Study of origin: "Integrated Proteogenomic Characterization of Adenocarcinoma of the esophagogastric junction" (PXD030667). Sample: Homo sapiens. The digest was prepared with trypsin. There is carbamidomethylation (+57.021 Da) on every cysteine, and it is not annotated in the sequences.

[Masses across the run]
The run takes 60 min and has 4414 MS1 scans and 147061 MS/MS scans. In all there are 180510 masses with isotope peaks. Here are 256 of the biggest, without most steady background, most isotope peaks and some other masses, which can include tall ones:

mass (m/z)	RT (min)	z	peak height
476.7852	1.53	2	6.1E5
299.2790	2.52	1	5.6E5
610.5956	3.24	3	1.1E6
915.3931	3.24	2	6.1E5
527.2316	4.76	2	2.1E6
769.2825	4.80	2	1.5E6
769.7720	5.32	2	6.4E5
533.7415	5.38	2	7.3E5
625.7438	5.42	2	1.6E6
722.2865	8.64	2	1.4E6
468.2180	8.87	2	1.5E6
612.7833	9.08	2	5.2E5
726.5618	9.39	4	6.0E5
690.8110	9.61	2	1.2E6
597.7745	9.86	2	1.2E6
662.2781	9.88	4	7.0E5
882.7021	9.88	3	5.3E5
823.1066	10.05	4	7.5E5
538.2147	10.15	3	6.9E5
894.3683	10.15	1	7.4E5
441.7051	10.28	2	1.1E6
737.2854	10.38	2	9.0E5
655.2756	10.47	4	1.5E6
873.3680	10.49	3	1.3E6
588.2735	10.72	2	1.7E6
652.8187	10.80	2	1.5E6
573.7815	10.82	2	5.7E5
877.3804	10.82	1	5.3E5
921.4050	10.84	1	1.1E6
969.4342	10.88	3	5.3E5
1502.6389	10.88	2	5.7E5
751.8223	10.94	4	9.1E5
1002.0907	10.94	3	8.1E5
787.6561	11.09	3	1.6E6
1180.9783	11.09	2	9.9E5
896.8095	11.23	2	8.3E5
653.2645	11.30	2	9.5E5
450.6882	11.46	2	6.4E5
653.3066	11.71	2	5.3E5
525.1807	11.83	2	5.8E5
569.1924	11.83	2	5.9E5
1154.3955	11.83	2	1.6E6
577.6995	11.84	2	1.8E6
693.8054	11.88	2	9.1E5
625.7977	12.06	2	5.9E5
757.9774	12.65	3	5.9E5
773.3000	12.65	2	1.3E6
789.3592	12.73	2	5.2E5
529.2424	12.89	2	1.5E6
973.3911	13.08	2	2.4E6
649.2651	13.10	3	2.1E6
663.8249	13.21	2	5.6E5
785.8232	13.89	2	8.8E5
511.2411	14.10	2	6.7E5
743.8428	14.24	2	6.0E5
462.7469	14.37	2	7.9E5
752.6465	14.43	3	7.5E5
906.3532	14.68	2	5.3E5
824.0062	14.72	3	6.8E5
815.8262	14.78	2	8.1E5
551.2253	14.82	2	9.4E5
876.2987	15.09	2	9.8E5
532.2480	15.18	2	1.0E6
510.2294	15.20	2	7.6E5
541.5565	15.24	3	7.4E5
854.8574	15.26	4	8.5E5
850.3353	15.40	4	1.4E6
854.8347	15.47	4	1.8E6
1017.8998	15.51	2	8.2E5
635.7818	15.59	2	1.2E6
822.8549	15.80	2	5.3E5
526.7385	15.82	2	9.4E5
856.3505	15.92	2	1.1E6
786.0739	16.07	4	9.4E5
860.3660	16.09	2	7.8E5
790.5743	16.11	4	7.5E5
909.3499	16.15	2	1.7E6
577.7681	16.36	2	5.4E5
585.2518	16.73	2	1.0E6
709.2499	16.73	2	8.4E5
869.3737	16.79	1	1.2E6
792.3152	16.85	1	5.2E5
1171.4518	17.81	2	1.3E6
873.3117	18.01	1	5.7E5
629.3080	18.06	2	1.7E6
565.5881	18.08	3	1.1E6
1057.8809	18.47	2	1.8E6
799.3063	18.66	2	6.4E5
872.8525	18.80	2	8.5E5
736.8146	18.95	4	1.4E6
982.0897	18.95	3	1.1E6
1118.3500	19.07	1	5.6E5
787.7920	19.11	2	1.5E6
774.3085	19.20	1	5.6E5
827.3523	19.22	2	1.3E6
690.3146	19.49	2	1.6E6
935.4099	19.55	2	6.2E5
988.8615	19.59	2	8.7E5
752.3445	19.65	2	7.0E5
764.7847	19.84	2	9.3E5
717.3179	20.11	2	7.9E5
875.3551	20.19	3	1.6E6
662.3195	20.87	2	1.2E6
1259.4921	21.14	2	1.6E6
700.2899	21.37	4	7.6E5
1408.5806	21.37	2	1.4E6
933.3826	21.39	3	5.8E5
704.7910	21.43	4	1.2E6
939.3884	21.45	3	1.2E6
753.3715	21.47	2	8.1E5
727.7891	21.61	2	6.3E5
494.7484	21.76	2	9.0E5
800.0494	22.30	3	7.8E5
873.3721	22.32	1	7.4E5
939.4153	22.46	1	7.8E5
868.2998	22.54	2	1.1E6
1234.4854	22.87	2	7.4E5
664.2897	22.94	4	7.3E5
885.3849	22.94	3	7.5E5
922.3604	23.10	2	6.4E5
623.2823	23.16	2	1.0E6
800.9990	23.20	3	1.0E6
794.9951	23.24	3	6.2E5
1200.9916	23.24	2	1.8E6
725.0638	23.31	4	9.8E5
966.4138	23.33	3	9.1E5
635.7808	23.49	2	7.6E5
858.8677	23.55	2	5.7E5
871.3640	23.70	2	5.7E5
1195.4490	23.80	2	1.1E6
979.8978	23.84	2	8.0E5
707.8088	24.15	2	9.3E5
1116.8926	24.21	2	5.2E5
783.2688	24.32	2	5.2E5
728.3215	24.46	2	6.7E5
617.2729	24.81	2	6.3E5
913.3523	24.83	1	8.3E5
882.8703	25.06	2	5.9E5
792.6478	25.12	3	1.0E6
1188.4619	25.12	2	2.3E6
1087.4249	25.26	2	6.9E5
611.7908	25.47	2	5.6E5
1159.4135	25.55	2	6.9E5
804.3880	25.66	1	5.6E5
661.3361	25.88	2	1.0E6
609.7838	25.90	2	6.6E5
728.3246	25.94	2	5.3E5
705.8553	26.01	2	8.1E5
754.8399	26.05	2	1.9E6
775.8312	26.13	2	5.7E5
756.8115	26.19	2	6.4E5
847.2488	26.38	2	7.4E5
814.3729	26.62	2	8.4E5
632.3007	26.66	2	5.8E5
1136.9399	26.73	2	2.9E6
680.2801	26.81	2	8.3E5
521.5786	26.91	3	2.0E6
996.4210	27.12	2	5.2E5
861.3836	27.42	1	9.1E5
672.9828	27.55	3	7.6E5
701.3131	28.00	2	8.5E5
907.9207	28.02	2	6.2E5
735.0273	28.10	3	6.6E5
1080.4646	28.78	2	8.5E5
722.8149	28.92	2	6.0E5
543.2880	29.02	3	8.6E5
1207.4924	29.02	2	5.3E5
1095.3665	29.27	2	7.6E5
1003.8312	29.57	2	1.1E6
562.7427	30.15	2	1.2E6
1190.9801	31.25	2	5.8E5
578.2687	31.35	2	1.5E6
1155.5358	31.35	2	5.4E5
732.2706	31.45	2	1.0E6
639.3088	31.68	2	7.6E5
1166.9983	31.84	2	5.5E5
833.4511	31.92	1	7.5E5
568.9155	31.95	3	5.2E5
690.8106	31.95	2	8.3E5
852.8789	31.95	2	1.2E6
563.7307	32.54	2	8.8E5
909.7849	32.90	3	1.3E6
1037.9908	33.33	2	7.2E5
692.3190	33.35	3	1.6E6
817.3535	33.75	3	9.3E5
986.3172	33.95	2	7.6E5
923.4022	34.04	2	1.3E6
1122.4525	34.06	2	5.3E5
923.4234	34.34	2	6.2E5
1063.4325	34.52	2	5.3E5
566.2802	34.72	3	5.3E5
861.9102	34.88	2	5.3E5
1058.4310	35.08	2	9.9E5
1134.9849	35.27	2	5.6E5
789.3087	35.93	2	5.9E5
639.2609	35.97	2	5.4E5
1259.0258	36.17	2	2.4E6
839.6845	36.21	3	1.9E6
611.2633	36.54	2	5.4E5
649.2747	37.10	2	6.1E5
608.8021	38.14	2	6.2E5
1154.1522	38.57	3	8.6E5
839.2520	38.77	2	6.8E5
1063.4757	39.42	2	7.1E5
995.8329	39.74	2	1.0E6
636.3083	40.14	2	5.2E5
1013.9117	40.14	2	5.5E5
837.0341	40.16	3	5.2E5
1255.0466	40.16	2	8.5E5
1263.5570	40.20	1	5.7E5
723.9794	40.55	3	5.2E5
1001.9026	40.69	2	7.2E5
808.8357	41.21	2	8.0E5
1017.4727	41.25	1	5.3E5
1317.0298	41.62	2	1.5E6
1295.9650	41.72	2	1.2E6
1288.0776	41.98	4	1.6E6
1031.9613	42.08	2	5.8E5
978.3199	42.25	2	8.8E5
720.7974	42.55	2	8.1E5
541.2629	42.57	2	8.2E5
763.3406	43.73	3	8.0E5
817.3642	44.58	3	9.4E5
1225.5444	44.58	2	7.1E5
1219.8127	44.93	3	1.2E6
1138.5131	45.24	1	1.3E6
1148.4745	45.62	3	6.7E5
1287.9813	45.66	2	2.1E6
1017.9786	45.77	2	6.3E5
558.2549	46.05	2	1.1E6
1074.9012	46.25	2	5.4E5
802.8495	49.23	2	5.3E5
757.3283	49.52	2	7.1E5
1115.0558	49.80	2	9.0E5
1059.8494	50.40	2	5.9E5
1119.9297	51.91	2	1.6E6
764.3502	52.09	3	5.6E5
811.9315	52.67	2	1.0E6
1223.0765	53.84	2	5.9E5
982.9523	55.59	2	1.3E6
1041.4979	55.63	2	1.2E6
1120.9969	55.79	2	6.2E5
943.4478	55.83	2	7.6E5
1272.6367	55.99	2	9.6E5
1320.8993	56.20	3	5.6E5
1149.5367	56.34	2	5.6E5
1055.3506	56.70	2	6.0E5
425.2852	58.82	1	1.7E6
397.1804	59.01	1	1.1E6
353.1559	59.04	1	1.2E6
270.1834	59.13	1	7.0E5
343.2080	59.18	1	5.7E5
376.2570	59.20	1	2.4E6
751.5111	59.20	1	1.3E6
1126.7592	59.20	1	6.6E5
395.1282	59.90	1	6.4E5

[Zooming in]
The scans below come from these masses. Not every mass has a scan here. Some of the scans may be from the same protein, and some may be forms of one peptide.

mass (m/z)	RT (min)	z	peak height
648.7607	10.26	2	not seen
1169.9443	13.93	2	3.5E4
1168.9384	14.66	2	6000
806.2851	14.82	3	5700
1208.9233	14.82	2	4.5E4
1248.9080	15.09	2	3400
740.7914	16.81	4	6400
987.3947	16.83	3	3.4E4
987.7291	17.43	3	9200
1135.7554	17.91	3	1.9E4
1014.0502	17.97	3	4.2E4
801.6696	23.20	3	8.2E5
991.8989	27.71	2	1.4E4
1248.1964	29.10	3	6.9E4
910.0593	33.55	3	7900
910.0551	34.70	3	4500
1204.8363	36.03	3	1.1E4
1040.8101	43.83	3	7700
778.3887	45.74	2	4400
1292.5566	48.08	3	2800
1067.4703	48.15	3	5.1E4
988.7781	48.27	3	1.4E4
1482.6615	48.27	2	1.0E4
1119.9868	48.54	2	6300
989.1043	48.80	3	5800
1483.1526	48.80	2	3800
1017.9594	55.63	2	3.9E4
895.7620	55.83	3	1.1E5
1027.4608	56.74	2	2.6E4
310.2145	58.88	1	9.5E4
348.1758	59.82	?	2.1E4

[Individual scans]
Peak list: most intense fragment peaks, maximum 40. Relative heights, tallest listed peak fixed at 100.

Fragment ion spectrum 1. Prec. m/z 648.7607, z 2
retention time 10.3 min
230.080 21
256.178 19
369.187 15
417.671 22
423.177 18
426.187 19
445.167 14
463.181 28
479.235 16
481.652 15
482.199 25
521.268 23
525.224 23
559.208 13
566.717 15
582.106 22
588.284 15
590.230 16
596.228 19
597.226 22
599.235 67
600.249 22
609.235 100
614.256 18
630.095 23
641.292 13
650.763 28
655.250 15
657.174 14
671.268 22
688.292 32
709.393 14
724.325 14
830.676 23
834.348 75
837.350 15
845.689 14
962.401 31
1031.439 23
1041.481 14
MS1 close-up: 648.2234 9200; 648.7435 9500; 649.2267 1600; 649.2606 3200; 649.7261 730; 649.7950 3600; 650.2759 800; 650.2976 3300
Peptide: RVS[Phospho]GEPQQSGDG, probability 0.98
Interpreted peaks:
463.181,y5
688.292,y7
256.178,b2
423.177,b3
609.235,b5
834.348,b7
417.671,b7 2+
962.401,b8
525.224,b9 2+
230.080,y3-H2O
445.167,y5-H2O
671.268,y7-NH3
1031.439,b9-H2O

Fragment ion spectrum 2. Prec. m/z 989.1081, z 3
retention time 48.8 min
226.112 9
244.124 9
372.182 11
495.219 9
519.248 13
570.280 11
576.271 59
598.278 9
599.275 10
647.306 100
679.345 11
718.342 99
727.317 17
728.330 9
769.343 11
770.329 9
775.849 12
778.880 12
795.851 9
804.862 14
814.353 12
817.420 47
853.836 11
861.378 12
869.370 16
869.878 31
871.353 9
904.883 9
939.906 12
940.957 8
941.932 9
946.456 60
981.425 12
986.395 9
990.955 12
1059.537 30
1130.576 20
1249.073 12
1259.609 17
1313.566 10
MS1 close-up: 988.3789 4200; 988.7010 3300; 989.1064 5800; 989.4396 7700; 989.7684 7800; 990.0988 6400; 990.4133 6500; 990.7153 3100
Peptide: VSGEPQQS[Phospho]GDGSLSPQ[Deamidated]AEAIEVAAGESAGR, probability 0.35 / VSGEPQQSGDGSLS[Phospho]PQAEAIEVAAGESAGR as its M+1 isotope, probability 0.25 / VSGEPQQ[Deamidated]S[Phospho]GDGSLSPQAEAIEVAAGESAGR, probability 0.20
Interpreted peaks for the first candidate:
519.248,y5
576.271,y6
647.306,y7
718.342,y8
817.420,y9
946.456,y10
1059.537,y11
1130.576,y12
1259.609,y13
778.880,y16 2+
244.124,b3
598.278,b6

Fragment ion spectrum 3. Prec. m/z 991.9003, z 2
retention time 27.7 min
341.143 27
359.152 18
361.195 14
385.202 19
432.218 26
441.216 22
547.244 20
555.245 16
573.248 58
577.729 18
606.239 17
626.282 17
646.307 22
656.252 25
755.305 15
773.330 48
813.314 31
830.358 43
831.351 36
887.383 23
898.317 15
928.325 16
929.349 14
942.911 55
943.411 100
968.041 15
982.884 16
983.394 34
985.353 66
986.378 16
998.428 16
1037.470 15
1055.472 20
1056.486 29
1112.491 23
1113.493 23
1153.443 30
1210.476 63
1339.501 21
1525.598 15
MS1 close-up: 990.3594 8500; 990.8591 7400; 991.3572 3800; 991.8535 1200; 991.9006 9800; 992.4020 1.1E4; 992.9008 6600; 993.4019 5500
Peptide: VGDSVDAEGPAGDS[Phospho]VDAEGR, probability 0.99
Interpreted peaks:
432.218,y4
547.244,y5
646.307,y6
813.314,y7
928.325,y8
985.353,y9
1153.443,y11
1210.476,y12
1339.501,y13
1525.598,y15
359.152,b4
573.248,b6
773.330,b8
830.358,b9
998.428,b11
1055.472,b12
887.383,y9-H3PO4
1112.491,y12-H3PO4
341.143,b4-H2O
555.245,b6-H2O
626.282,b7-H2O
755.305,b8-H2O
1037.470,b12-H2O
942.911,prec-H3PO4 2+
982.884,prec-H2O 2+
983.394,prec-NH3 2+
943.411,prec-H3PO4 2+ 13C
1113.493,y12-H3PO4 13C

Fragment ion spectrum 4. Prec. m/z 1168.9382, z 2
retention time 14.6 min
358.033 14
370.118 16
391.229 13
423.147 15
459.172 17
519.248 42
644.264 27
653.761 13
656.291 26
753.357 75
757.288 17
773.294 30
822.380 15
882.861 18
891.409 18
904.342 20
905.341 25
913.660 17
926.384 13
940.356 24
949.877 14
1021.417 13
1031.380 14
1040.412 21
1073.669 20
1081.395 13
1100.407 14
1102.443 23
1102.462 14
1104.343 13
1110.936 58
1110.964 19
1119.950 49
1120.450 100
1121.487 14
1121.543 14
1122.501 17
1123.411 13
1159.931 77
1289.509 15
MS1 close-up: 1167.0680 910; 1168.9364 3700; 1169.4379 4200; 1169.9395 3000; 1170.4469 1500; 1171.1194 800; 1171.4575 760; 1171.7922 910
Peptide: EEEAAGGEEESPDSS[Phospho]PHGEASR, probability 0.80 / EEEAAGGEEESPDS[Phospho]SPHGEASR, probability 0.05
The peaks do not settle the modification site.
Interpreted peaks for the first candidate:
519.248,y5
753.357,y7
653.761,y12 2+
904.342,y17 2+
459.172,b4
644.264,b7
773.294,b8
1031.380,b10
822.380,y8-H3PO4
1121.487,y11-H3PO4
926.384,y19-H3PO4 2+
370.118,b3-H2O
1100.407,b11-H2O
1119.950,prec-H3PO4 2+
1159.931,prec-H2O 2+
1120.450,prec-H3PO4 2+ 13C

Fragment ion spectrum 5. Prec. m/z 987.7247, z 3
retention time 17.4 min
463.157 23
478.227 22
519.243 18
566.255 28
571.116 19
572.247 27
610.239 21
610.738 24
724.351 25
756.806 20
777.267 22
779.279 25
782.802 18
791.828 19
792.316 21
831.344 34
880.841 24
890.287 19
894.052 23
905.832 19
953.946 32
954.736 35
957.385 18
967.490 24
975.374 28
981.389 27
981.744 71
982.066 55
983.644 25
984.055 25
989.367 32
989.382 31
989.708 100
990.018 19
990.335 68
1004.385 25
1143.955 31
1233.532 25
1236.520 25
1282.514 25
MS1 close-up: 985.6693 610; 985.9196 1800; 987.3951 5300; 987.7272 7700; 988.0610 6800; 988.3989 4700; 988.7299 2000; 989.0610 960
Peptide: SPEGPREEEAAGGEEESPDSS[Phospho]PHGEASR as its M+1 isotope, probability 0.25 / S[Phospho]PEGPREEEAAGGEEESPDSSPHGEASR as its M+1 isotope, probability 0.05
The peaks do not settle the modification site.
Interpreted peaks for the first candidate:
519.243,y5
610.239,y11 2+
782.802,y14 2+
975.374,y19 2+
989.382,y9-H2O
1143.955,b22-H2O 2+
954.736,prec-H3PO4 3+
981.389,prec-H2O 3+
610.738,y11 2+ 13C

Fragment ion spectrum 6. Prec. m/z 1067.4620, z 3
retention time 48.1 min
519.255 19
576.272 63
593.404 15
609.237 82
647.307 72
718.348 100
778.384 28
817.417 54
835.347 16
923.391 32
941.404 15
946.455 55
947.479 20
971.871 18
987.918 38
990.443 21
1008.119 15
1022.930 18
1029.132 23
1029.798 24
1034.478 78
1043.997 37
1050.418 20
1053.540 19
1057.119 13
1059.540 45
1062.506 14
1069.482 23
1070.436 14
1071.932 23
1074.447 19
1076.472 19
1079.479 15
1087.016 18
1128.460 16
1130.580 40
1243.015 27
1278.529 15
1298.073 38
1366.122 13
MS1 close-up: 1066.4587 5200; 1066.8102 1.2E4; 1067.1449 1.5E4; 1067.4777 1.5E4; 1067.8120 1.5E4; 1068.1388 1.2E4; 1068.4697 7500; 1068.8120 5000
Peptide: RVS[Phospho]GEPQQSGDGSLS[Phospho]PQAEAIEVAAGESAGR, probability 0.55 / RVS[Phospho]GEPQQSGDGS[Phospho]LSPQAEAIEVAAGESAGR, probability 0.15 / RVS[Phospho]GEPQQS[Phospho]GDGSLSPQAEAIEVAAGESAGR, probability 0.10 / RVSGEPQQS[Phospho]GDGSLS[Phospho]PQAEAIEVAAGESAGR, probability 0.05
The peaks do not settle the modification site.
Interpreted peaks for the first candidate:
519.255,y5
576.272,y6
647.307,y7
718.348,y8
817.417,y9
946.455,y10
1059.540,y11
1130.580,y12
778.384,y16 2+
990.443,y20 2+
1076.472,y22 2+
609.237,b5
1278.529,b12

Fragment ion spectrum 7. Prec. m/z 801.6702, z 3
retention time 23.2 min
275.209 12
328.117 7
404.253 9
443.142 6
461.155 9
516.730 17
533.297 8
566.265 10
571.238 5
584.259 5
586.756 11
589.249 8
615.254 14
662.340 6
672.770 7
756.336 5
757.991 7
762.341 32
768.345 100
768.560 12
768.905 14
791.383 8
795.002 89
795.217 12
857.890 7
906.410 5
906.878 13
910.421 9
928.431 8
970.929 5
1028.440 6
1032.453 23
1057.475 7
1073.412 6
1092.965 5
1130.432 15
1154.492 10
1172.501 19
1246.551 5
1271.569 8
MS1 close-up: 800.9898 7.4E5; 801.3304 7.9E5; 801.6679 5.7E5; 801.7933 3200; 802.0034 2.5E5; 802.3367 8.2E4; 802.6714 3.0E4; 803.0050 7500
Peptide: KLM[Oxidation]DLECS[Phospho]RDGLMYEQYR, probability 0.20 / CET[Phospho]CGKTYGWSSSLHKHER, probability 0.05
The fragments do not clearly separate these candidates.
Interpreted peaks for the first candidate:
906.410,b7
1073.412,b8
615.254,b9 2+
672.770,b10 2+
1032.453,y16-H3PO4 2+
566.265,b9-H3PO4 2+
1246.551,b10-H3PO4

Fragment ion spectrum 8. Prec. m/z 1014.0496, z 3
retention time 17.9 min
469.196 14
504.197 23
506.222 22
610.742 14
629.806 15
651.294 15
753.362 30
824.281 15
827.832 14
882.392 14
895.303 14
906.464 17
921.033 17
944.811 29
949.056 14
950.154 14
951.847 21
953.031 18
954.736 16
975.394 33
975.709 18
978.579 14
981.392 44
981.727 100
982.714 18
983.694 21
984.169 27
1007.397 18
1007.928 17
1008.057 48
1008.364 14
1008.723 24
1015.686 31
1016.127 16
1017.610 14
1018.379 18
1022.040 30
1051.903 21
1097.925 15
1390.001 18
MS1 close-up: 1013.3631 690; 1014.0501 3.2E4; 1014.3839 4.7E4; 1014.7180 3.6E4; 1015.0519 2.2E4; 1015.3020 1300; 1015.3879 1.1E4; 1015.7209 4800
Peptide: SPEGPREEEAAGGEEES[Phospho]PDSS[Phospho]PHGEASR, probability 0.40 / S[Phospho]PEGPREEEAAGGEEESPDSS[Phospho]PHGEASR, probability 0.10 / SPEGPREEEAAGGEEES[Phospho]PDS[Phospho]SPHGEASR, probability 0.05
The peaks do not settle the modification site.
Interpreted peaks for the first candidate:
1007.397,y9
504.197,y9 2+
753.362,b7
882.392,b8
506.222,b9 2+
827.832,b16 2+
1390.001,b26 2+
1051.903,b20-H2O 2+
981.392,prec-H3PO4 3+
1008.057,prec-H2O 3+
1008.364,prec-NH3 3+
981.727,prec-H3PO4 3+ 13C

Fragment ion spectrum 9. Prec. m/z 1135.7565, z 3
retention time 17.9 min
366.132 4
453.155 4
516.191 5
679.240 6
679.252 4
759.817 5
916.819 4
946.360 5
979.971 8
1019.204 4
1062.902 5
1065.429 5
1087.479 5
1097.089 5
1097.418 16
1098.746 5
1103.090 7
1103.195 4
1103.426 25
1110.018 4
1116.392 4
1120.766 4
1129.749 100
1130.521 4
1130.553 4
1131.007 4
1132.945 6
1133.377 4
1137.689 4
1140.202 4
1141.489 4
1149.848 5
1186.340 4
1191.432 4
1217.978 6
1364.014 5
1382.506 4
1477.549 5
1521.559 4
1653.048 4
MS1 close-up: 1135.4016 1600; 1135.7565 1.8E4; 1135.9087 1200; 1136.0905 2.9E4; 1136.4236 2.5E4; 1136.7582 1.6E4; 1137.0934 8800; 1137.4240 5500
Peptide: ERS[Phospho]PEGPREEEAAGGEEES[Phospho]PDSS[Phospho]PHGEASR, probability 0.15 / ERS[Phospho]PEGPREEEAAGGEEESPDSS[Phospho]PHGEAS[Phospho]R, probability 0.10 / ERS[Phospho]PEGPREEEAAGGEEES[Phospho]PDSSPHGEAS[Phospho]R, probability 0.05
The peaks do not settle the modification site.
Interpreted peaks for the first candidate:
1364.014,y25 2+
453.155,b3
679.240,b5
759.817,b13 2+
1191.432,b21-NH3 2+
1103.090,prec-H3PO4 3+
1129.749,prec-H2O 3+
1103.426,prec-H3PO4 3+ 13C

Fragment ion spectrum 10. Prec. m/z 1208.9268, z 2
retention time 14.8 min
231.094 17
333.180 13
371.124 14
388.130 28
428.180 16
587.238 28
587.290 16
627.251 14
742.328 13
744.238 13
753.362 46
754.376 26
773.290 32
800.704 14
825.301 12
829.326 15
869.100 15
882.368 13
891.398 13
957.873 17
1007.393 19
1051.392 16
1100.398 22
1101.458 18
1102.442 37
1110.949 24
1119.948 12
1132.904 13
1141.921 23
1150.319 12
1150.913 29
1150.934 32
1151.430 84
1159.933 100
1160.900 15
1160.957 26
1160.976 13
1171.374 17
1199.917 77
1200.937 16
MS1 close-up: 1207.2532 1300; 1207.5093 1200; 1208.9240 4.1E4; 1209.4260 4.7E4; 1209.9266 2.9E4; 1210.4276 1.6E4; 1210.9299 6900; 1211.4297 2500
Peptide: EEEAAGGEEES[Phospho]PDSS[Phospho]PHGEASR, probability 0.80 / EEEAAGGEEES[Phospho]PDS[Phospho]SPHGEASR, probability 0.10
The peaks do not settle the modification site.
Interpreted peaks for the first candidate:
753.362,y7
1007.393,y9
388.130,b3
587.238,b6
773.290,b8
1100.398,b11-H3PO4
231.094,a2
1159.933,prec-H3PO4 2+
1199.917,prec-H2O 2+

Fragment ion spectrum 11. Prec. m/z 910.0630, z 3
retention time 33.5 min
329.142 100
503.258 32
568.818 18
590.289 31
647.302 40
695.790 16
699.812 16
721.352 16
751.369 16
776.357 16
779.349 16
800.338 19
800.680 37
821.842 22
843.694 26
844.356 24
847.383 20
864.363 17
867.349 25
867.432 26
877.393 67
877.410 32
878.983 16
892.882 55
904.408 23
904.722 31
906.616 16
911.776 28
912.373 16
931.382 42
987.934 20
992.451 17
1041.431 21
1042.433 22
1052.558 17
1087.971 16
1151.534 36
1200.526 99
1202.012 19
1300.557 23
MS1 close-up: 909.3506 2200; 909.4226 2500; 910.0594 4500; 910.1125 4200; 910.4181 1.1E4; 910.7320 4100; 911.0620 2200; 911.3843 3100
Peptide: GAAEPEAQLS[Phospho]NHLAEEGPAEGSGEAAR, probability 0.90
Interpreted peaks:
503.258,y5
590.289,y6
647.302,y7
776.357,y8
847.383,y9
931.382,y18 2+
987.934,y19 2+
1200.526,y23 2+
1300.557,y25 2+
329.142,b4
867.432,b9
699.812,b13 2+
864.363,b16 2+
892.882,b17 2+
1041.431,b20 2+
1151.534,y23-H3PO4 2+
992.451,b20-H3PO4 2+
877.410,prec-H3PO4 3+
904.408,prec-NH3 3+

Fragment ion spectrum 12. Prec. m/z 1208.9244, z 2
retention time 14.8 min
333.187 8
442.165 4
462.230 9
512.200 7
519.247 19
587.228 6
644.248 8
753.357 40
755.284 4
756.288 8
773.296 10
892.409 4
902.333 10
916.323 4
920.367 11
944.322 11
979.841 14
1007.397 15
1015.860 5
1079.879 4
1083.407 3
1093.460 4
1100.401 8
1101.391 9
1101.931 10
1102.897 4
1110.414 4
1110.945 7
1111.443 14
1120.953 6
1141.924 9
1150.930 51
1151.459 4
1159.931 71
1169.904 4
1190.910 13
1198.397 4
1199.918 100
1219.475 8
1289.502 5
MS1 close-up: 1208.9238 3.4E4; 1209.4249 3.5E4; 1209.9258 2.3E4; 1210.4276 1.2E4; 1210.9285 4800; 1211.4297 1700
Peptide: EEEAAGGEEES[Phospho]PDSS[Phospho]PHGEASR, probability 0.95
Interpreted peaks:
333.187,y3
462.230,y4
519.247,y5
753.357,y7
920.367,y8
1007.397,y9
1219.475,y11
944.322,y17 2+
979.841,y18 2+
1079.879,y20 2+
587.228,b6
644.248,b7
773.296,b8
902.333,b9
1198.397,b11
512.200,b5-H2O
755.284,b8-H2O
1100.401,b11-H3PO4
1159.931,prec-H3PO4 2+
1199.918,prec-H2O 2+

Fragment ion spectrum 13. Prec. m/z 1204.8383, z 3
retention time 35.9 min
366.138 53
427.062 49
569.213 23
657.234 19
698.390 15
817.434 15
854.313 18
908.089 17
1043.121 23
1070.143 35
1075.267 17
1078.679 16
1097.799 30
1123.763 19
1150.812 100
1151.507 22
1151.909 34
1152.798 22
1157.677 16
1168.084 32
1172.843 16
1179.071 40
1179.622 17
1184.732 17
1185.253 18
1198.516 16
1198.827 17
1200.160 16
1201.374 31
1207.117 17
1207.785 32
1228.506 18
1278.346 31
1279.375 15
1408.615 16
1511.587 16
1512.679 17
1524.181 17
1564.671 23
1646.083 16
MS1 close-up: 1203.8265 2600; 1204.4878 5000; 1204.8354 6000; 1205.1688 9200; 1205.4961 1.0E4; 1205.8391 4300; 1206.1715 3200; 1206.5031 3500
Peptide: no reliable match

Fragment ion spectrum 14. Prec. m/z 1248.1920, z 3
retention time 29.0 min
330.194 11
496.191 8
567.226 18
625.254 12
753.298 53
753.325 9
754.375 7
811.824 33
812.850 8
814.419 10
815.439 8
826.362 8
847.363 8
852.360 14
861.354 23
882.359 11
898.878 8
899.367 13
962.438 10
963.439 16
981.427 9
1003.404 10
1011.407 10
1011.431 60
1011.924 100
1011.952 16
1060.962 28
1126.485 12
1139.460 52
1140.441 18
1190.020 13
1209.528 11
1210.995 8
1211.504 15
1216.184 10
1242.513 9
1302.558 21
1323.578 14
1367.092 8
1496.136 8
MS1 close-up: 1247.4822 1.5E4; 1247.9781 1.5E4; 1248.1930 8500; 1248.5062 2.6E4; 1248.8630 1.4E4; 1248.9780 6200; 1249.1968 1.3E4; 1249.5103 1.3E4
Peptide: GAHGETEAEEGAPEGAEVPQGGEETSGAQQVEGAS[Phospho]PGR, probability 0.90
Interpreted peaks:
496.191,y4
567.226,y5
753.298,y7
852.360,y8
1323.578,y13
898.878,y18 2+
1011.431,y20 2+
1060.962,y21 2+
1302.558,y26 2+
753.325,b8
882.359,b9
1011.407,b10
1139.460,b12
811.824,b17 2+
861.354,b18 2+
754.375,y8-H3PO4
962.438,y20-H3PO4 2+
1242.513,prec-NH3 3+
1011.924,y20 2+ 13C

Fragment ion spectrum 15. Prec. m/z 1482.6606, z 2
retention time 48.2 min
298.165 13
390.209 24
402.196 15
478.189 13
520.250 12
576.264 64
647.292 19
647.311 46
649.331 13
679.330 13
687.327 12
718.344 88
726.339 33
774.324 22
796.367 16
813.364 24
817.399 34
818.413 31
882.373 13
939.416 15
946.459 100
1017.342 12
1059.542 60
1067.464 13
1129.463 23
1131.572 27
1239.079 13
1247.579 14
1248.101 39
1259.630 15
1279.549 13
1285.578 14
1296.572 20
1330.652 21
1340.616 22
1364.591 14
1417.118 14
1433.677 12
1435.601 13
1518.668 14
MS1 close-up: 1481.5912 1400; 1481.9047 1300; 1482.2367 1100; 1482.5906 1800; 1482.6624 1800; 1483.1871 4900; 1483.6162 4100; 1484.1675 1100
Peptide: VSGEPQQSGDGSLS[Phospho]PQAEAIEVAAGESAGR, probability 0.85
Interpreted peaks:
390.209,y4
576.264,y6
647.311,y7
718.344,y8
946.459,y10
1059.542,y11
1259.630,y13
1330.652,y14
1296.572,y26 2+
726.339,b7
813.364,b8
1129.463,b12
1067.464,y22-H2O 2+
1247.579,y26-H3PO4 2+
1340.616,y28-H3PO4 2+
1433.677,prec-H3PO4 2+

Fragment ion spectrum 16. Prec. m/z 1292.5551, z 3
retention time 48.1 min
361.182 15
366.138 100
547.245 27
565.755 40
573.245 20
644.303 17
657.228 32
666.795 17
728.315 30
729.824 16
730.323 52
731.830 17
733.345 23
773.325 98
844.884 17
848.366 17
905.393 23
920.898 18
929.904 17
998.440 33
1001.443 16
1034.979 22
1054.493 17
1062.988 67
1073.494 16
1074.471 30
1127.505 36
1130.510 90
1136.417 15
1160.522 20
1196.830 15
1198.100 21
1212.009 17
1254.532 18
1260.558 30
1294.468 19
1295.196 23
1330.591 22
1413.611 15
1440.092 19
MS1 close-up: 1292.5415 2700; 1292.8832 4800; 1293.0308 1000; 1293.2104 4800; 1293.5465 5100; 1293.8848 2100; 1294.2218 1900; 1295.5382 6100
Peptide: VGDSVDAEGPAGDS[Phospho]VDAEGPLGDNIQAEGPAGDSVDAEGR, probability 0.90
Interpreted peaks:
361.182,y3
547.245,y5
733.345,y7
848.366,y8
905.393,y9
1073.494,y11
1130.510,y12
565.755,y12 2+
1330.591,y14
729.824,y15 2+
1062.988,y22 2+
1127.505,y23 2+
573.245,b6
773.325,b8
998.440,b11
920.898,y19-NH3 2+

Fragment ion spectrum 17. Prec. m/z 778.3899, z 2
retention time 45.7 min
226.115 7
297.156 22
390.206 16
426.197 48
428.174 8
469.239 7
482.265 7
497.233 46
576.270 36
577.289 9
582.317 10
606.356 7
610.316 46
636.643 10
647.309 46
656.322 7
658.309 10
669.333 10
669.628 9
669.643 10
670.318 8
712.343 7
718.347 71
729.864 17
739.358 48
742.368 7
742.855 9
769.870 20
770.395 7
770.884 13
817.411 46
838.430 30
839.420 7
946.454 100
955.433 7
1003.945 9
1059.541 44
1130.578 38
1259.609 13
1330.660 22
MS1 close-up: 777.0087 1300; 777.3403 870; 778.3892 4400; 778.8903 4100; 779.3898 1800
Against scan 15, this peptide measures about 1408.54 Da lighter. Shared peaks include that scan's y4, y6, y7, y8, y10, y11, y13 and y14.
Peptide: PQAEAIEVAAGESAGR, probability 0.99
Interpreted peaks:
390.206,y4
576.270,y6
647.309,y7
718.347,y8
817.411,y9
946.454,y10
1059.541,y11
1130.578,y12
1259.609,y13
1330.660,y14
729.864,y15 2+
226.115,b2
297.156,b3
426.197,b4
497.233,b5
610.316,b6
739.358,b7
838.430,b8
469.239,a5
769.870,prec-NH3 2+

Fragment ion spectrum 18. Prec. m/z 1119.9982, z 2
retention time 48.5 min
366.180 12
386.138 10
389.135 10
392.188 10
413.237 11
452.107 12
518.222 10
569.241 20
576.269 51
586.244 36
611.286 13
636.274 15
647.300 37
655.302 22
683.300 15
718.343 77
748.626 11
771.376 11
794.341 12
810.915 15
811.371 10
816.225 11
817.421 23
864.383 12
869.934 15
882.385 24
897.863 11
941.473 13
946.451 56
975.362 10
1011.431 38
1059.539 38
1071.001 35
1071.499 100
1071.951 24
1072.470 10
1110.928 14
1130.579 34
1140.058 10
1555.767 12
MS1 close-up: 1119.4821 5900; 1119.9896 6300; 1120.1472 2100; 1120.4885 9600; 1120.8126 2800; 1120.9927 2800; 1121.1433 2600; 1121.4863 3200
Compared with scan 15, the neutral mass is about 725.32 Da lighter. Shared peaks include scan 15's y6, y7, y8, y10 and y11.
Peptide: SGDGSLS[Phospho]PQAEAIEVAAGESAGR, probability 0.65 / SGDGS[Phospho]LSPQAEAIEVAAGESAGR, probability 0.20 / S[Phospho]GDGSLSPQAEAIEVAAGESAGR, probability 0.15
The peaks do not settle the modification site.
Interpreted peaks for the first candidate:
576.269,y6
647.300,y7
718.343,y8
817.421,y9
946.451,y10
1059.539,y11
1130.579,y12
1555.767,y16
941.473,y20-H3PO4 2+
586.244,b7-H3PO4
683.300,b8-H3PO4
882.385,b10-H3PO4
1011.431,b11-H3PO4
1071.001,prec-H3PO4 2+
413.237,internal AIEV

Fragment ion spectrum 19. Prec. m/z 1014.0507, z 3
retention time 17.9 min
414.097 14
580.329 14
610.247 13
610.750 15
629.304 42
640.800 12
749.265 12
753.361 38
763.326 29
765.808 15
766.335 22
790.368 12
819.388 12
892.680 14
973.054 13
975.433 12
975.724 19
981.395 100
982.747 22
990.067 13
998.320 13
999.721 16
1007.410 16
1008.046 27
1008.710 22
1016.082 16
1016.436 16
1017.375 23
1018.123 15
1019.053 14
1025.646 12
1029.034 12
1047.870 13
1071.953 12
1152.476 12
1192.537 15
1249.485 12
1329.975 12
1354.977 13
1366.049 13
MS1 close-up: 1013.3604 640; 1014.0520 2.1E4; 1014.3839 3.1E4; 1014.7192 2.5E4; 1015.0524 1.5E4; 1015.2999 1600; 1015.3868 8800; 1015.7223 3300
Peptide: S[Phospho]PEGPREEEAAGGEEESPDSS[Phospho]PHGEASR, probability 0.45 / S[Phospho]PEGPREEEAAGGEEESPDS[Phospho]SPHGEASR, probability 0.05 / SPEGPREEEAAGGEEES[Phospho]PDSS[Phospho]PHGEASR, probability 0.05
The peaks do not settle the modification site.
Interpreted peaks for the first candidate:
753.361,y7
1007.410,y9
610.247,y11 2+
1017.375,b19 2+
1192.537,b12-H3PO4
981.395,prec-H3PO4 3+
1008.046,prec-H2O 3+
610.750,y11 2+ 13C

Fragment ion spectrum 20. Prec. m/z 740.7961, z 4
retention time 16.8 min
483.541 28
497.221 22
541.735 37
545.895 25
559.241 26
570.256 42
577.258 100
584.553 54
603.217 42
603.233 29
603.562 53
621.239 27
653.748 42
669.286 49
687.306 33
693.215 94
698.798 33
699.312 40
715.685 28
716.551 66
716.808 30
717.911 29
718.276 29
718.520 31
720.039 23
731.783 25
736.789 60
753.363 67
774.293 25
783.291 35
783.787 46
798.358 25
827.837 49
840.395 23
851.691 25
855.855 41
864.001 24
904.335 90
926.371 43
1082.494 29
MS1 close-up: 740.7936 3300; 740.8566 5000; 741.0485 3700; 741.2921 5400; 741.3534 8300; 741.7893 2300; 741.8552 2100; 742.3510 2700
Peptide: SPEGPREEEAAGGEEES[Phospho]PDSSPHGEASR, probability 0.85
Interpreted peaks:
840.395,y8
570.256,y11 2+
653.748,y12 2+
718.276,y13 2+
904.335,y17 2+
603.233,y17 3+
864.001,y24 3+
753.363,b7
1082.494,b10
541.735,b10 2+
577.258,b11 2+
698.798,b14 2+
827.837,b16 2+
669.286,y13-H3PO4 2+
774.293,y14-NH3 2+
497.221,b9-H2O 2+
603.562,y17 3+ 13C

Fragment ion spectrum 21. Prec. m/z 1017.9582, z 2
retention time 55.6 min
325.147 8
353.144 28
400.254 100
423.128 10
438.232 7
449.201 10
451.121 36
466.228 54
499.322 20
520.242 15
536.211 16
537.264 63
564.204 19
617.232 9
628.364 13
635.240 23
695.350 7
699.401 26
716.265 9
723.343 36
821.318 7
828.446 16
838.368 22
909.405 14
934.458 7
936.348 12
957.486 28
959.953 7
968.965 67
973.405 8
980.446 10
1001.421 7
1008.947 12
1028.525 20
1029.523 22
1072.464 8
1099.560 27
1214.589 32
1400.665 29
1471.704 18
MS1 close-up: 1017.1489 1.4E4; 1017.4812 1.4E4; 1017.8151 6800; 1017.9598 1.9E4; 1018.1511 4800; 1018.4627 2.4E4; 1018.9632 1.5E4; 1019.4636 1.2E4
Peptide: S[Phospho]PGELAWDAAEEAEVPGVK, probability 0.99
Interpreted peaks:
400.254,y4
499.322,y5
628.364,y6
699.401,y7
828.446,y8
957.486,y9
1028.525,y10
1099.560,y11
1214.589,y12
1400.665,y13
1471.704,y14
934.458,y18 2+
451.121,b4
564.204,b5
635.240,b6
821.318,b7
936.348,b8
353.144,b4-H3PO4
466.228,b5-H3PO4
537.264,b6-H3PO4
617.232,b6-H2O
723.343,b7-H3PO4
838.368,b8-H3PO4
909.405,b9-H3PO4
980.446,b10-H3PO4
423.128,a4
536.211,a5
968.965,prec-H3PO4 2+
1008.947,prec-H2O 2+
1029.523,y10 13C

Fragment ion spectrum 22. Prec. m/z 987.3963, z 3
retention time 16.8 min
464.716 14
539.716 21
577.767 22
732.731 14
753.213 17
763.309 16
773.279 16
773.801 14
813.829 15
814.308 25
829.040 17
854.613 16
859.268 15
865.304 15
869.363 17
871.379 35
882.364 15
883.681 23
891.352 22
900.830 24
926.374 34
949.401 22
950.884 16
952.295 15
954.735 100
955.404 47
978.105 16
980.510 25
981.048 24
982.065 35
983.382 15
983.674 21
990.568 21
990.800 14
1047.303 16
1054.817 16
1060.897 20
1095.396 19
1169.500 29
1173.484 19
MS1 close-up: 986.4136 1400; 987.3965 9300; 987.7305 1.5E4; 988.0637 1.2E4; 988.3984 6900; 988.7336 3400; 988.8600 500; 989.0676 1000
Peptide: S[Phospho]PEGPREEEAAGGEEESPDSSPHGEASR, probability 0.35 / SPEGPREEEAAGGEEESPDSS[Phospho]PHGEASR, probability 0.10 / SPEGPREEEAAGGEEES[Phospho]PDSSPHGEASR, probability 0.05
The peaks do not settle the modification site.
Interpreted peaks for the first candidate:
1060.897,b20 2+
891.352,y18-NH3 2+
926.374,y19-H2O 2+
950.884,b18-H2O 2+
1095.396,b21-H2O 2+
954.735,prec-H3PO4 3+

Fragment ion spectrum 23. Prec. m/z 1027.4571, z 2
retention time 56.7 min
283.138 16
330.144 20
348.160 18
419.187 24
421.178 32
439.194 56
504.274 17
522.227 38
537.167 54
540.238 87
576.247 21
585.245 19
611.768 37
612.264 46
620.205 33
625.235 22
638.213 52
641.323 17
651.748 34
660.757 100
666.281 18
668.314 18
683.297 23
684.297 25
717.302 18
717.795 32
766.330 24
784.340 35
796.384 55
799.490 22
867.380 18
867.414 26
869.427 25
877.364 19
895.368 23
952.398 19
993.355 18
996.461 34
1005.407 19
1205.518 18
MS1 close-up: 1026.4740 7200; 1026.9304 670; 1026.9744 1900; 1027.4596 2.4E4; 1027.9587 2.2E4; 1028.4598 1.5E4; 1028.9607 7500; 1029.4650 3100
Peptide: SS[Phospho]PGQTPEEGAQALAEFAAL, probability 0.55 / S[Phospho]SPGQTPEEGAQALAEFAAL, probability 0.35
The peaks do not settle the modification site.
Interpreted peaks for the first candidate:
537.167,b5
638.213,b6
993.355,b9
439.194,b5-H3PO4
540.238,b6-H3PO4
620.205,b6-H2O
766.330,b8-H3PO4
895.368,b9-H3PO4
952.398,b10-H3PO4
283.138,internal PGQ
612.264,internal PEEGAQ

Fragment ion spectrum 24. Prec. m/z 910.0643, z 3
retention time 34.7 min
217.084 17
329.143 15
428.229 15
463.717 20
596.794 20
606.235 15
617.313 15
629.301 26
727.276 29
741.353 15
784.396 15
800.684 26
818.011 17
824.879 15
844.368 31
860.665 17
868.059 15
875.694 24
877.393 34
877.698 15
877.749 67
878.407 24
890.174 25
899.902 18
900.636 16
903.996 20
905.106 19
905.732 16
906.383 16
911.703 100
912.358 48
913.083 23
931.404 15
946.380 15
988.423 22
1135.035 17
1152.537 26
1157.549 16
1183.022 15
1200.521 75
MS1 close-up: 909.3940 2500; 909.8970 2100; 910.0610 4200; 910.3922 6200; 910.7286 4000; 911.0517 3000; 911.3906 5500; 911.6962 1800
The same precursor as scan 11. A modification may sit on another residue here, which would move the fragments between the two sites. The peaks in common include scan 11's b4, y18 2+ and y23 2+.
Peptide: GAAEPEAQLSNHLAEEGPAEGS[Phospho]GEAAR, probability 0.60
Interpreted peaks:
727.276,y7
931.404,y18 2+
1200.521,y23 2+
329.143,b4
428.229,y4-H2O
629.301,y7-H3PO4
463.717,y10-H3PO4 2+
844.368,b17-NH3 2+
877.393,prec-H3PO4 3+

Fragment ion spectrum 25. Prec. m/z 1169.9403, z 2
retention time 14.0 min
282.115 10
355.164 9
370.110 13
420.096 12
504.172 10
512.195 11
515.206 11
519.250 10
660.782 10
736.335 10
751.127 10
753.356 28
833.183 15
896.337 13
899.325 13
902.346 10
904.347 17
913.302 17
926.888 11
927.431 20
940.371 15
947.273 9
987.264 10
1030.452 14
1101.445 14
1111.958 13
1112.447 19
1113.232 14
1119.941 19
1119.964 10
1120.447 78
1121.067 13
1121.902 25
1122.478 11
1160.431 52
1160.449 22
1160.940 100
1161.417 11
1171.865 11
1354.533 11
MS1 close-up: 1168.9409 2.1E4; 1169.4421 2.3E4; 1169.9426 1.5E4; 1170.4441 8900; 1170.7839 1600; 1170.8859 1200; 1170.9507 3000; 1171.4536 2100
Peptide: EEEAAGGEEES[Phospho]PDSSPHGEASR as its M+2 isotope, probability 0.60
Interpreted peaks:
519.250,y5
753.356,y7
927.431,y9
904.347,y17 2+
902.346,b9
736.335,y7-NH3
1122.478,y11-NH3
512.195,b5-H2O
1119.964,prec-H3PO4 2+
1160.431,prec-NH3 2+
1160.940,prec-NH3 2+ 13C

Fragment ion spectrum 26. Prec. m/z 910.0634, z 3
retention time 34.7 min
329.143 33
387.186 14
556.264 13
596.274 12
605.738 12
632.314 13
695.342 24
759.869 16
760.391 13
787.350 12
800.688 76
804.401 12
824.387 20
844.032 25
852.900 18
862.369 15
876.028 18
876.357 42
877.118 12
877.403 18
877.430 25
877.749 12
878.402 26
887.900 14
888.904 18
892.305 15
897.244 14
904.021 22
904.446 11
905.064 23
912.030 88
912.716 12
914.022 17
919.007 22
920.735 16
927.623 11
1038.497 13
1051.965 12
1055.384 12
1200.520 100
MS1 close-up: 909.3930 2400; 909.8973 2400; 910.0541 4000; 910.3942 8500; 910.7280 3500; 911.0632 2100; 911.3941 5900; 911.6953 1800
Peptide: GAAEPEAQLSNHLAEEGPAEGS[Phospho]GEAAR, probability 0.90
Interpreted peaks:
605.738,y12 2+
1051.965,y20 2+
1200.520,y23 2+
329.143,b4
695.342,b14 2+
759.869,b15 2+
824.387,b16 2+
852.900,b17 2+
1038.497,y21-H3PO4 2+
877.403,prec-H3PO4 3+

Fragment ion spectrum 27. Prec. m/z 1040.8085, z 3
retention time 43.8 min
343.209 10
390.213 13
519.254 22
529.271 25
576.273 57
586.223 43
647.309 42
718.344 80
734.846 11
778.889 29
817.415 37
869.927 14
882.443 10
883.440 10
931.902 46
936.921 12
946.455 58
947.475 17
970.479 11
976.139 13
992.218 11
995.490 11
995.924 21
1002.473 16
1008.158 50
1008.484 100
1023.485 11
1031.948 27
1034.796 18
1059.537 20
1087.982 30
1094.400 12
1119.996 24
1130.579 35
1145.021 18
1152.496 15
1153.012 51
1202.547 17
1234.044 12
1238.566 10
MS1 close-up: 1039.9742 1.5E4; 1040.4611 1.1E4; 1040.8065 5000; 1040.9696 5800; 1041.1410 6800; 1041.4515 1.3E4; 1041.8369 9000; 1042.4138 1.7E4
Compared with scan 15, this peptide measures about 156.10 Da heavier. Recurring here: scan 15's y4, y6, y7, y8, y10 and y11. Shifted by that mass: scan 15's b7 to 882.443 (b8 here).
Peptide: RVSGEPQQSGDGSLS[Phospho]PQAEAIEVAAGESAGR, probability 0.55 / RVSGEPQQS[Phospho]GDGSLSPQAEAIEVAAGESAGR, probability 0.20 / RVSGEPQQSGDGS[Phospho]LSPQAEAIEVAAGESAGR, probability 0.10
The peaks do not settle the modification site.
Interpreted peaks for the first candidate:
390.213,y4
519.254,y5
576.273,y6
647.309,y7
718.344,y8
817.415,y9
946.455,y10
1059.537,y11
1130.579,y12
1119.996,y23 2+
343.209,b3
529.271,b5
882.443,b8
995.924,b19 2+
1087.982,b21 2+
1152.496,b22 2+
1008.484,b10-H2O
1008.158,prec-H3PO4 3+
1034.796,prec-H2O 3+
883.440,b8 13C

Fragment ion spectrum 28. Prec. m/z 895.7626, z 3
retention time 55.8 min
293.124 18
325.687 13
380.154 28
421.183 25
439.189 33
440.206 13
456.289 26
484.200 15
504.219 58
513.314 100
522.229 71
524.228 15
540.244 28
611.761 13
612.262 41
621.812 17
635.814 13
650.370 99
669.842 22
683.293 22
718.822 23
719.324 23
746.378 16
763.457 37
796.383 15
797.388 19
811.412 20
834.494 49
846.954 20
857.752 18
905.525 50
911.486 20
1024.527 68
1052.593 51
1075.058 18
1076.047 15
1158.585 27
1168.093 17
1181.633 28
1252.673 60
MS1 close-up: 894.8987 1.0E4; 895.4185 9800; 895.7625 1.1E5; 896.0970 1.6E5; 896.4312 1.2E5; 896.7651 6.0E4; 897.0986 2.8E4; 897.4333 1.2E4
Peptide: SS[Phospho]PGQTPEEGAQALAEFAALHGPALR, probability 0.80 / S[Phospho]SPGQTPEEGAQALAEFAALHGPALR, probability 0.10 / SSPGQT[Phospho]PEEGAQALAEFAALHGPALR, probability 0.10
The peaks do not settle the modification site.
Interpreted peaks for the first candidate:
456.289,y4
513.314,y5
650.370,y6
325.687,y6 2+
763.457,y7
834.494,y8
905.525,y9
1052.593,y10
1181.633,y11
1252.673,y12
846.954,y17 2+
911.486,y18 2+
1024.527,y20 2+
1075.058,y21 2+
1158.585,y23-H2O 2+
439.189,b5-H3PO4
540.244,b6-H3PO4
484.200,internal PEEGA
612.262,internal PEEGAQ

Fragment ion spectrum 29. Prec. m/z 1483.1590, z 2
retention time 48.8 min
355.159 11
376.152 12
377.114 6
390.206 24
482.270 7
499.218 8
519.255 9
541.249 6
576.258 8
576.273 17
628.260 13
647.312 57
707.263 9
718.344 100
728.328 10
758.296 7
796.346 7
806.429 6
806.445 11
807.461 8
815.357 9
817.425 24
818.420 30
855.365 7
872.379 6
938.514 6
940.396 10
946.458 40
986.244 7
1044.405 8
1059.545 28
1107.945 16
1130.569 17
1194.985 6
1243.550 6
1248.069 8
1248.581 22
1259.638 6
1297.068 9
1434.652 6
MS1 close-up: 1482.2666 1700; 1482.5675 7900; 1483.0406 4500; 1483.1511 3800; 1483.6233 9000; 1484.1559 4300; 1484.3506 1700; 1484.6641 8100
Peptide: VSGEPQQSGDGSLS[Phospho]PQAEAIEVAAGESAGR as its M+1 isotope, probability 0.70 / VSGEPQQSGDGS[Phospho]LSPQAEAIEVAAGESAGR as its M+1 isotope, probability 0.10
The peaks do not settle the modification site.
Interpreted peaks for the first candidate:
390.206,y4
519.255,y5
576.273,y6
647.312,y7
718.344,y8
817.425,y9
946.458,y10
1059.545,y11
1130.569,y12
1259.638,y13
1248.069,y25 2+
355.159,b4-H2O
796.346,b8-NH3
1248.581,y25 2+ 13C

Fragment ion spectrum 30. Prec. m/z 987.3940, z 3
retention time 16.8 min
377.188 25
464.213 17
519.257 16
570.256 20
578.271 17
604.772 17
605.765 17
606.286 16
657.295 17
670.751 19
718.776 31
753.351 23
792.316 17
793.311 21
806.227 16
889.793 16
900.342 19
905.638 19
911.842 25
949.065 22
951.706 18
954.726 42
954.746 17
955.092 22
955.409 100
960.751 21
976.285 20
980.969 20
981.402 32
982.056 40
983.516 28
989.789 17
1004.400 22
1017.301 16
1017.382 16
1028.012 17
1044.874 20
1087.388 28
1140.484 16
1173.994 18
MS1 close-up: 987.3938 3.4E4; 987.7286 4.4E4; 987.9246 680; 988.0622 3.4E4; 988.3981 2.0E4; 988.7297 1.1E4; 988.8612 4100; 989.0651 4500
Peptide: S[Phospho]PEGPREEEAAGGEEESPDSSPHGEASR, probability 0.35 / SPEGPREEEAAGGEEES[Phospho]PDSSPHGEASR, probability 0.20
The peaks do not settle the modification site.
Interpreted peaks for the first candidate:
519.257,y5
753.351,y7
377.188,y7 2+
464.213,y9 2+
570.256,y11 2+
1017.382,b19 2+
604.772,y12-H2O 2+
954.746,prec-H3PO4 3+
981.402,prec-H2O 3+

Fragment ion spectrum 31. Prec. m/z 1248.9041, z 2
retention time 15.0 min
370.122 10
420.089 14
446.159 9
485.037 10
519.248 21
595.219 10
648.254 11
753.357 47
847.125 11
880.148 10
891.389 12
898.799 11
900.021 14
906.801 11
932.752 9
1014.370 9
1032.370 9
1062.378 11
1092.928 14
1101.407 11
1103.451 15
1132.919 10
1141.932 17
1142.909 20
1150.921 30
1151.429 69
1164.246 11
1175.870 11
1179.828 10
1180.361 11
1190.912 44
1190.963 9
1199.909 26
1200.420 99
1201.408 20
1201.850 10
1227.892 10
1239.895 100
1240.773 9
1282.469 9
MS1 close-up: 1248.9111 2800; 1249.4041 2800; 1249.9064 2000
Peptide: EEEAAGGEEES[Phospho]PDS[Phospho]S[Phospho]PHGEASR, probability 0.45
Interpreted peaks:
519.248,y5
753.357,y7
906.801,y16-H3PO4 2+
1175.870,y21-NH3 2+
370.122,b3-H2O
1180.361,b11-H2O
1199.909,prec-H3PO4 2+
1239.895,prec-H2O 2+

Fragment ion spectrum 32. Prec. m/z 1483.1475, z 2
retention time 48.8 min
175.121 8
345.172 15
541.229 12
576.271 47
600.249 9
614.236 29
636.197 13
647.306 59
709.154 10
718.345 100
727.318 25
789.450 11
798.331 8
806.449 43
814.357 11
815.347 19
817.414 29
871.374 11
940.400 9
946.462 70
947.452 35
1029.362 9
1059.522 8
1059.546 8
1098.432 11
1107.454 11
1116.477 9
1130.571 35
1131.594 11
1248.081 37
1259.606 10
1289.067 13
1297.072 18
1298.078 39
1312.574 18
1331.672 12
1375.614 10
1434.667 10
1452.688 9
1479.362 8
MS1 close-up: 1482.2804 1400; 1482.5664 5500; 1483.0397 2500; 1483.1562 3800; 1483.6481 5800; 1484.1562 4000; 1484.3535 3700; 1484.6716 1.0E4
Peptide: VSGEPQQSGDGSLS[Phospho]PQAEAIEVAAGESAGR as its M+1 isotope, probability 0.75 / VSGEPQQSGDGS[Phospho]LSPQAEAIEVAAGESAGR as its M+1 isotope, probability 0.05
The peaks do not settle the modification site.
Interpreted peaks for the first candidate:
175.121,y1
576.271,y6
647.306,y7
718.345,y8
817.414,y9
946.462,y10
1059.546,y11
1130.571,y12
1259.606,y13

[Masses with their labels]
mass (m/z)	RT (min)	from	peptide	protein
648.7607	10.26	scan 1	RVS[Phospho]GEPQQSGDG	CLIC6
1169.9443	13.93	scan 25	EEEAAGGEEES[Phospho]PDSSPHGEASR as its M+2 isotope (uncertain)	CLIC6, if the peptide is right
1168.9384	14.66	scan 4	EEEAAGGEEESPDSS[Phospho]PHGEASR (site uncertain)	CLIC6
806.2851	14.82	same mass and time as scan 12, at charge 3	EEEAAGGEEES[Phospho]PDSS[Phospho]PHGEASR	CLIC6
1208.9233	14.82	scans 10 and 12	EEEAAGGEEES[Phospho]PDSS[Phospho]PHGEASR	CLIC6
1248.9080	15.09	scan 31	EEEAAGGEEES[Phospho]PDS[Phospho]S[Phospho]PHGEASR (only a guess)	CLIC6, if the peptide is right
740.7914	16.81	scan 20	SPEGPREEEAAGGEEES[Phospho]PDSSPHGEASR	CLIC6
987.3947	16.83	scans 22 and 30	S[Phospho]PEGPREEEAAGGEEESPDSSPHGEASR (only a guess)	CLIC6, if the peptide is right
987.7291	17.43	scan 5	SPEGPREEEAAGGEEESPDSS[Phospho]PHGEASR as its M+1 isotope (only a guess)	CLIC6, if the peptide is right
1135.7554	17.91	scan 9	ERS[Phospho]PEGPREEEAAGGEEES[Phospho]PDSS[Phospho]PHGEASR (only a guess)	CLIC6, if the peptide is right
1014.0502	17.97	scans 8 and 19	S[Phospho]PEGPREEEAAGGEEESPDSS[Phospho]PHGEASR (only a guess)	CLIC6, if the peptide is right
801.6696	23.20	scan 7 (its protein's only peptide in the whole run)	KLM[Oxidation]DLECS[Phospho]RDGLMYEQYR (only a guess)	EXOC3, if the peptide is right (rests on one peptide)
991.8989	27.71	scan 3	VGDSVDAEGPAGDS[Phospho]VDAEGR	CLIC6
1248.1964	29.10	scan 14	GAHGETEAEEGAPEGAEVPQGGEETSGAQQVEGAS[Phospho]PGR	CLIC6
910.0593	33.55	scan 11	GAAEPEAQLS[Phospho]NHLAEEGPAEGSGEAAR	CLIC6
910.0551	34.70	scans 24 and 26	GAAEPEAQLSNHLAEEGPAEGS[Phospho]GEAAR	CLIC6
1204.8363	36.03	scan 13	unlabelled	-
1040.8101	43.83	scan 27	RVSGEPQQSGDGSLS[Phospho]PQAEAIEVAAGESAGR (site uncertain)	CLIC6
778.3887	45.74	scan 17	PQAEAIEVAAGESAGR	CLIC6
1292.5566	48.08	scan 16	VGDSVDAEGPAGDS[Phospho]VDAEGPLGDNIQAEGPAGDSVDAEGR	CLIC6
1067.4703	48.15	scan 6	RVS[Phospho]GEPQQSGDGSLS[Phospho]PQAEAIEVAAGESAGR (site uncertain)	CLIC6
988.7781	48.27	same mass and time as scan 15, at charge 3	VSGEPQQSGDGSLS[Phospho]PQAEAIEVAAGESAGR	CLIC6
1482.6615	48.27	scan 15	VSGEPQQSGDGSLS[Phospho]PQAEAIEVAAGESAGR	CLIC6
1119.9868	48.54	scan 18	SGDGSLS[Phospho]PQAEAIEVAAGESAGR (site uncertain)	CLIC6
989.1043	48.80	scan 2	VSGEPQQS[Phospho]GDGSLSPQ[Deamidated]AEAIEVAAGESAGR (only a guess)	CLIC6, if the peptide is right
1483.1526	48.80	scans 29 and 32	VSGEPQQSGDGSLS[Phospho]PQAEAIEVAAGESAGR as its M+1 isotope (uncertain)	CLIC6, if the peptide is right
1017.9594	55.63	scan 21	S[Phospho]PGELAWDAAEEAEVPGVK	CLIC6
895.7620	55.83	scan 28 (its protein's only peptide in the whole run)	SS[Phospho]PGQTPEEGAQALAEFAALHGPALR (site uncertain)	TTLL12 (rests on one peptide)
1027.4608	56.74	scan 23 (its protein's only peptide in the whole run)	SS[Phospho]PGQTPEEGAQALAEFAAL (site uncertain)	TTLL12 (rests on one peptide)
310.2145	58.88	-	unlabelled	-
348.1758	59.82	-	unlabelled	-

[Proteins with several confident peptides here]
- Scans 1, 3, 4, 6, 10, 11, 12, 14, 15, 16, 17, 18, 20, 21, 26 and 27: 12 peptides of Chloride intracellular channel protein 6 (CLIC6, Q96NY7). These scans cover residues 78-115, 186-245, 291-340 and 377-431 of its 704 residues. Scans 2, 5, 8, 9, 19, 22, 24, 25, 29, 30, 31 and 32 may belong here too.
- Scans 23 and 28: 2 peptides of Tubulin--tyrosine ligase-like protein 12 (TTLL12, Q14166). These scans cover residues 15-40 of its 644 residues.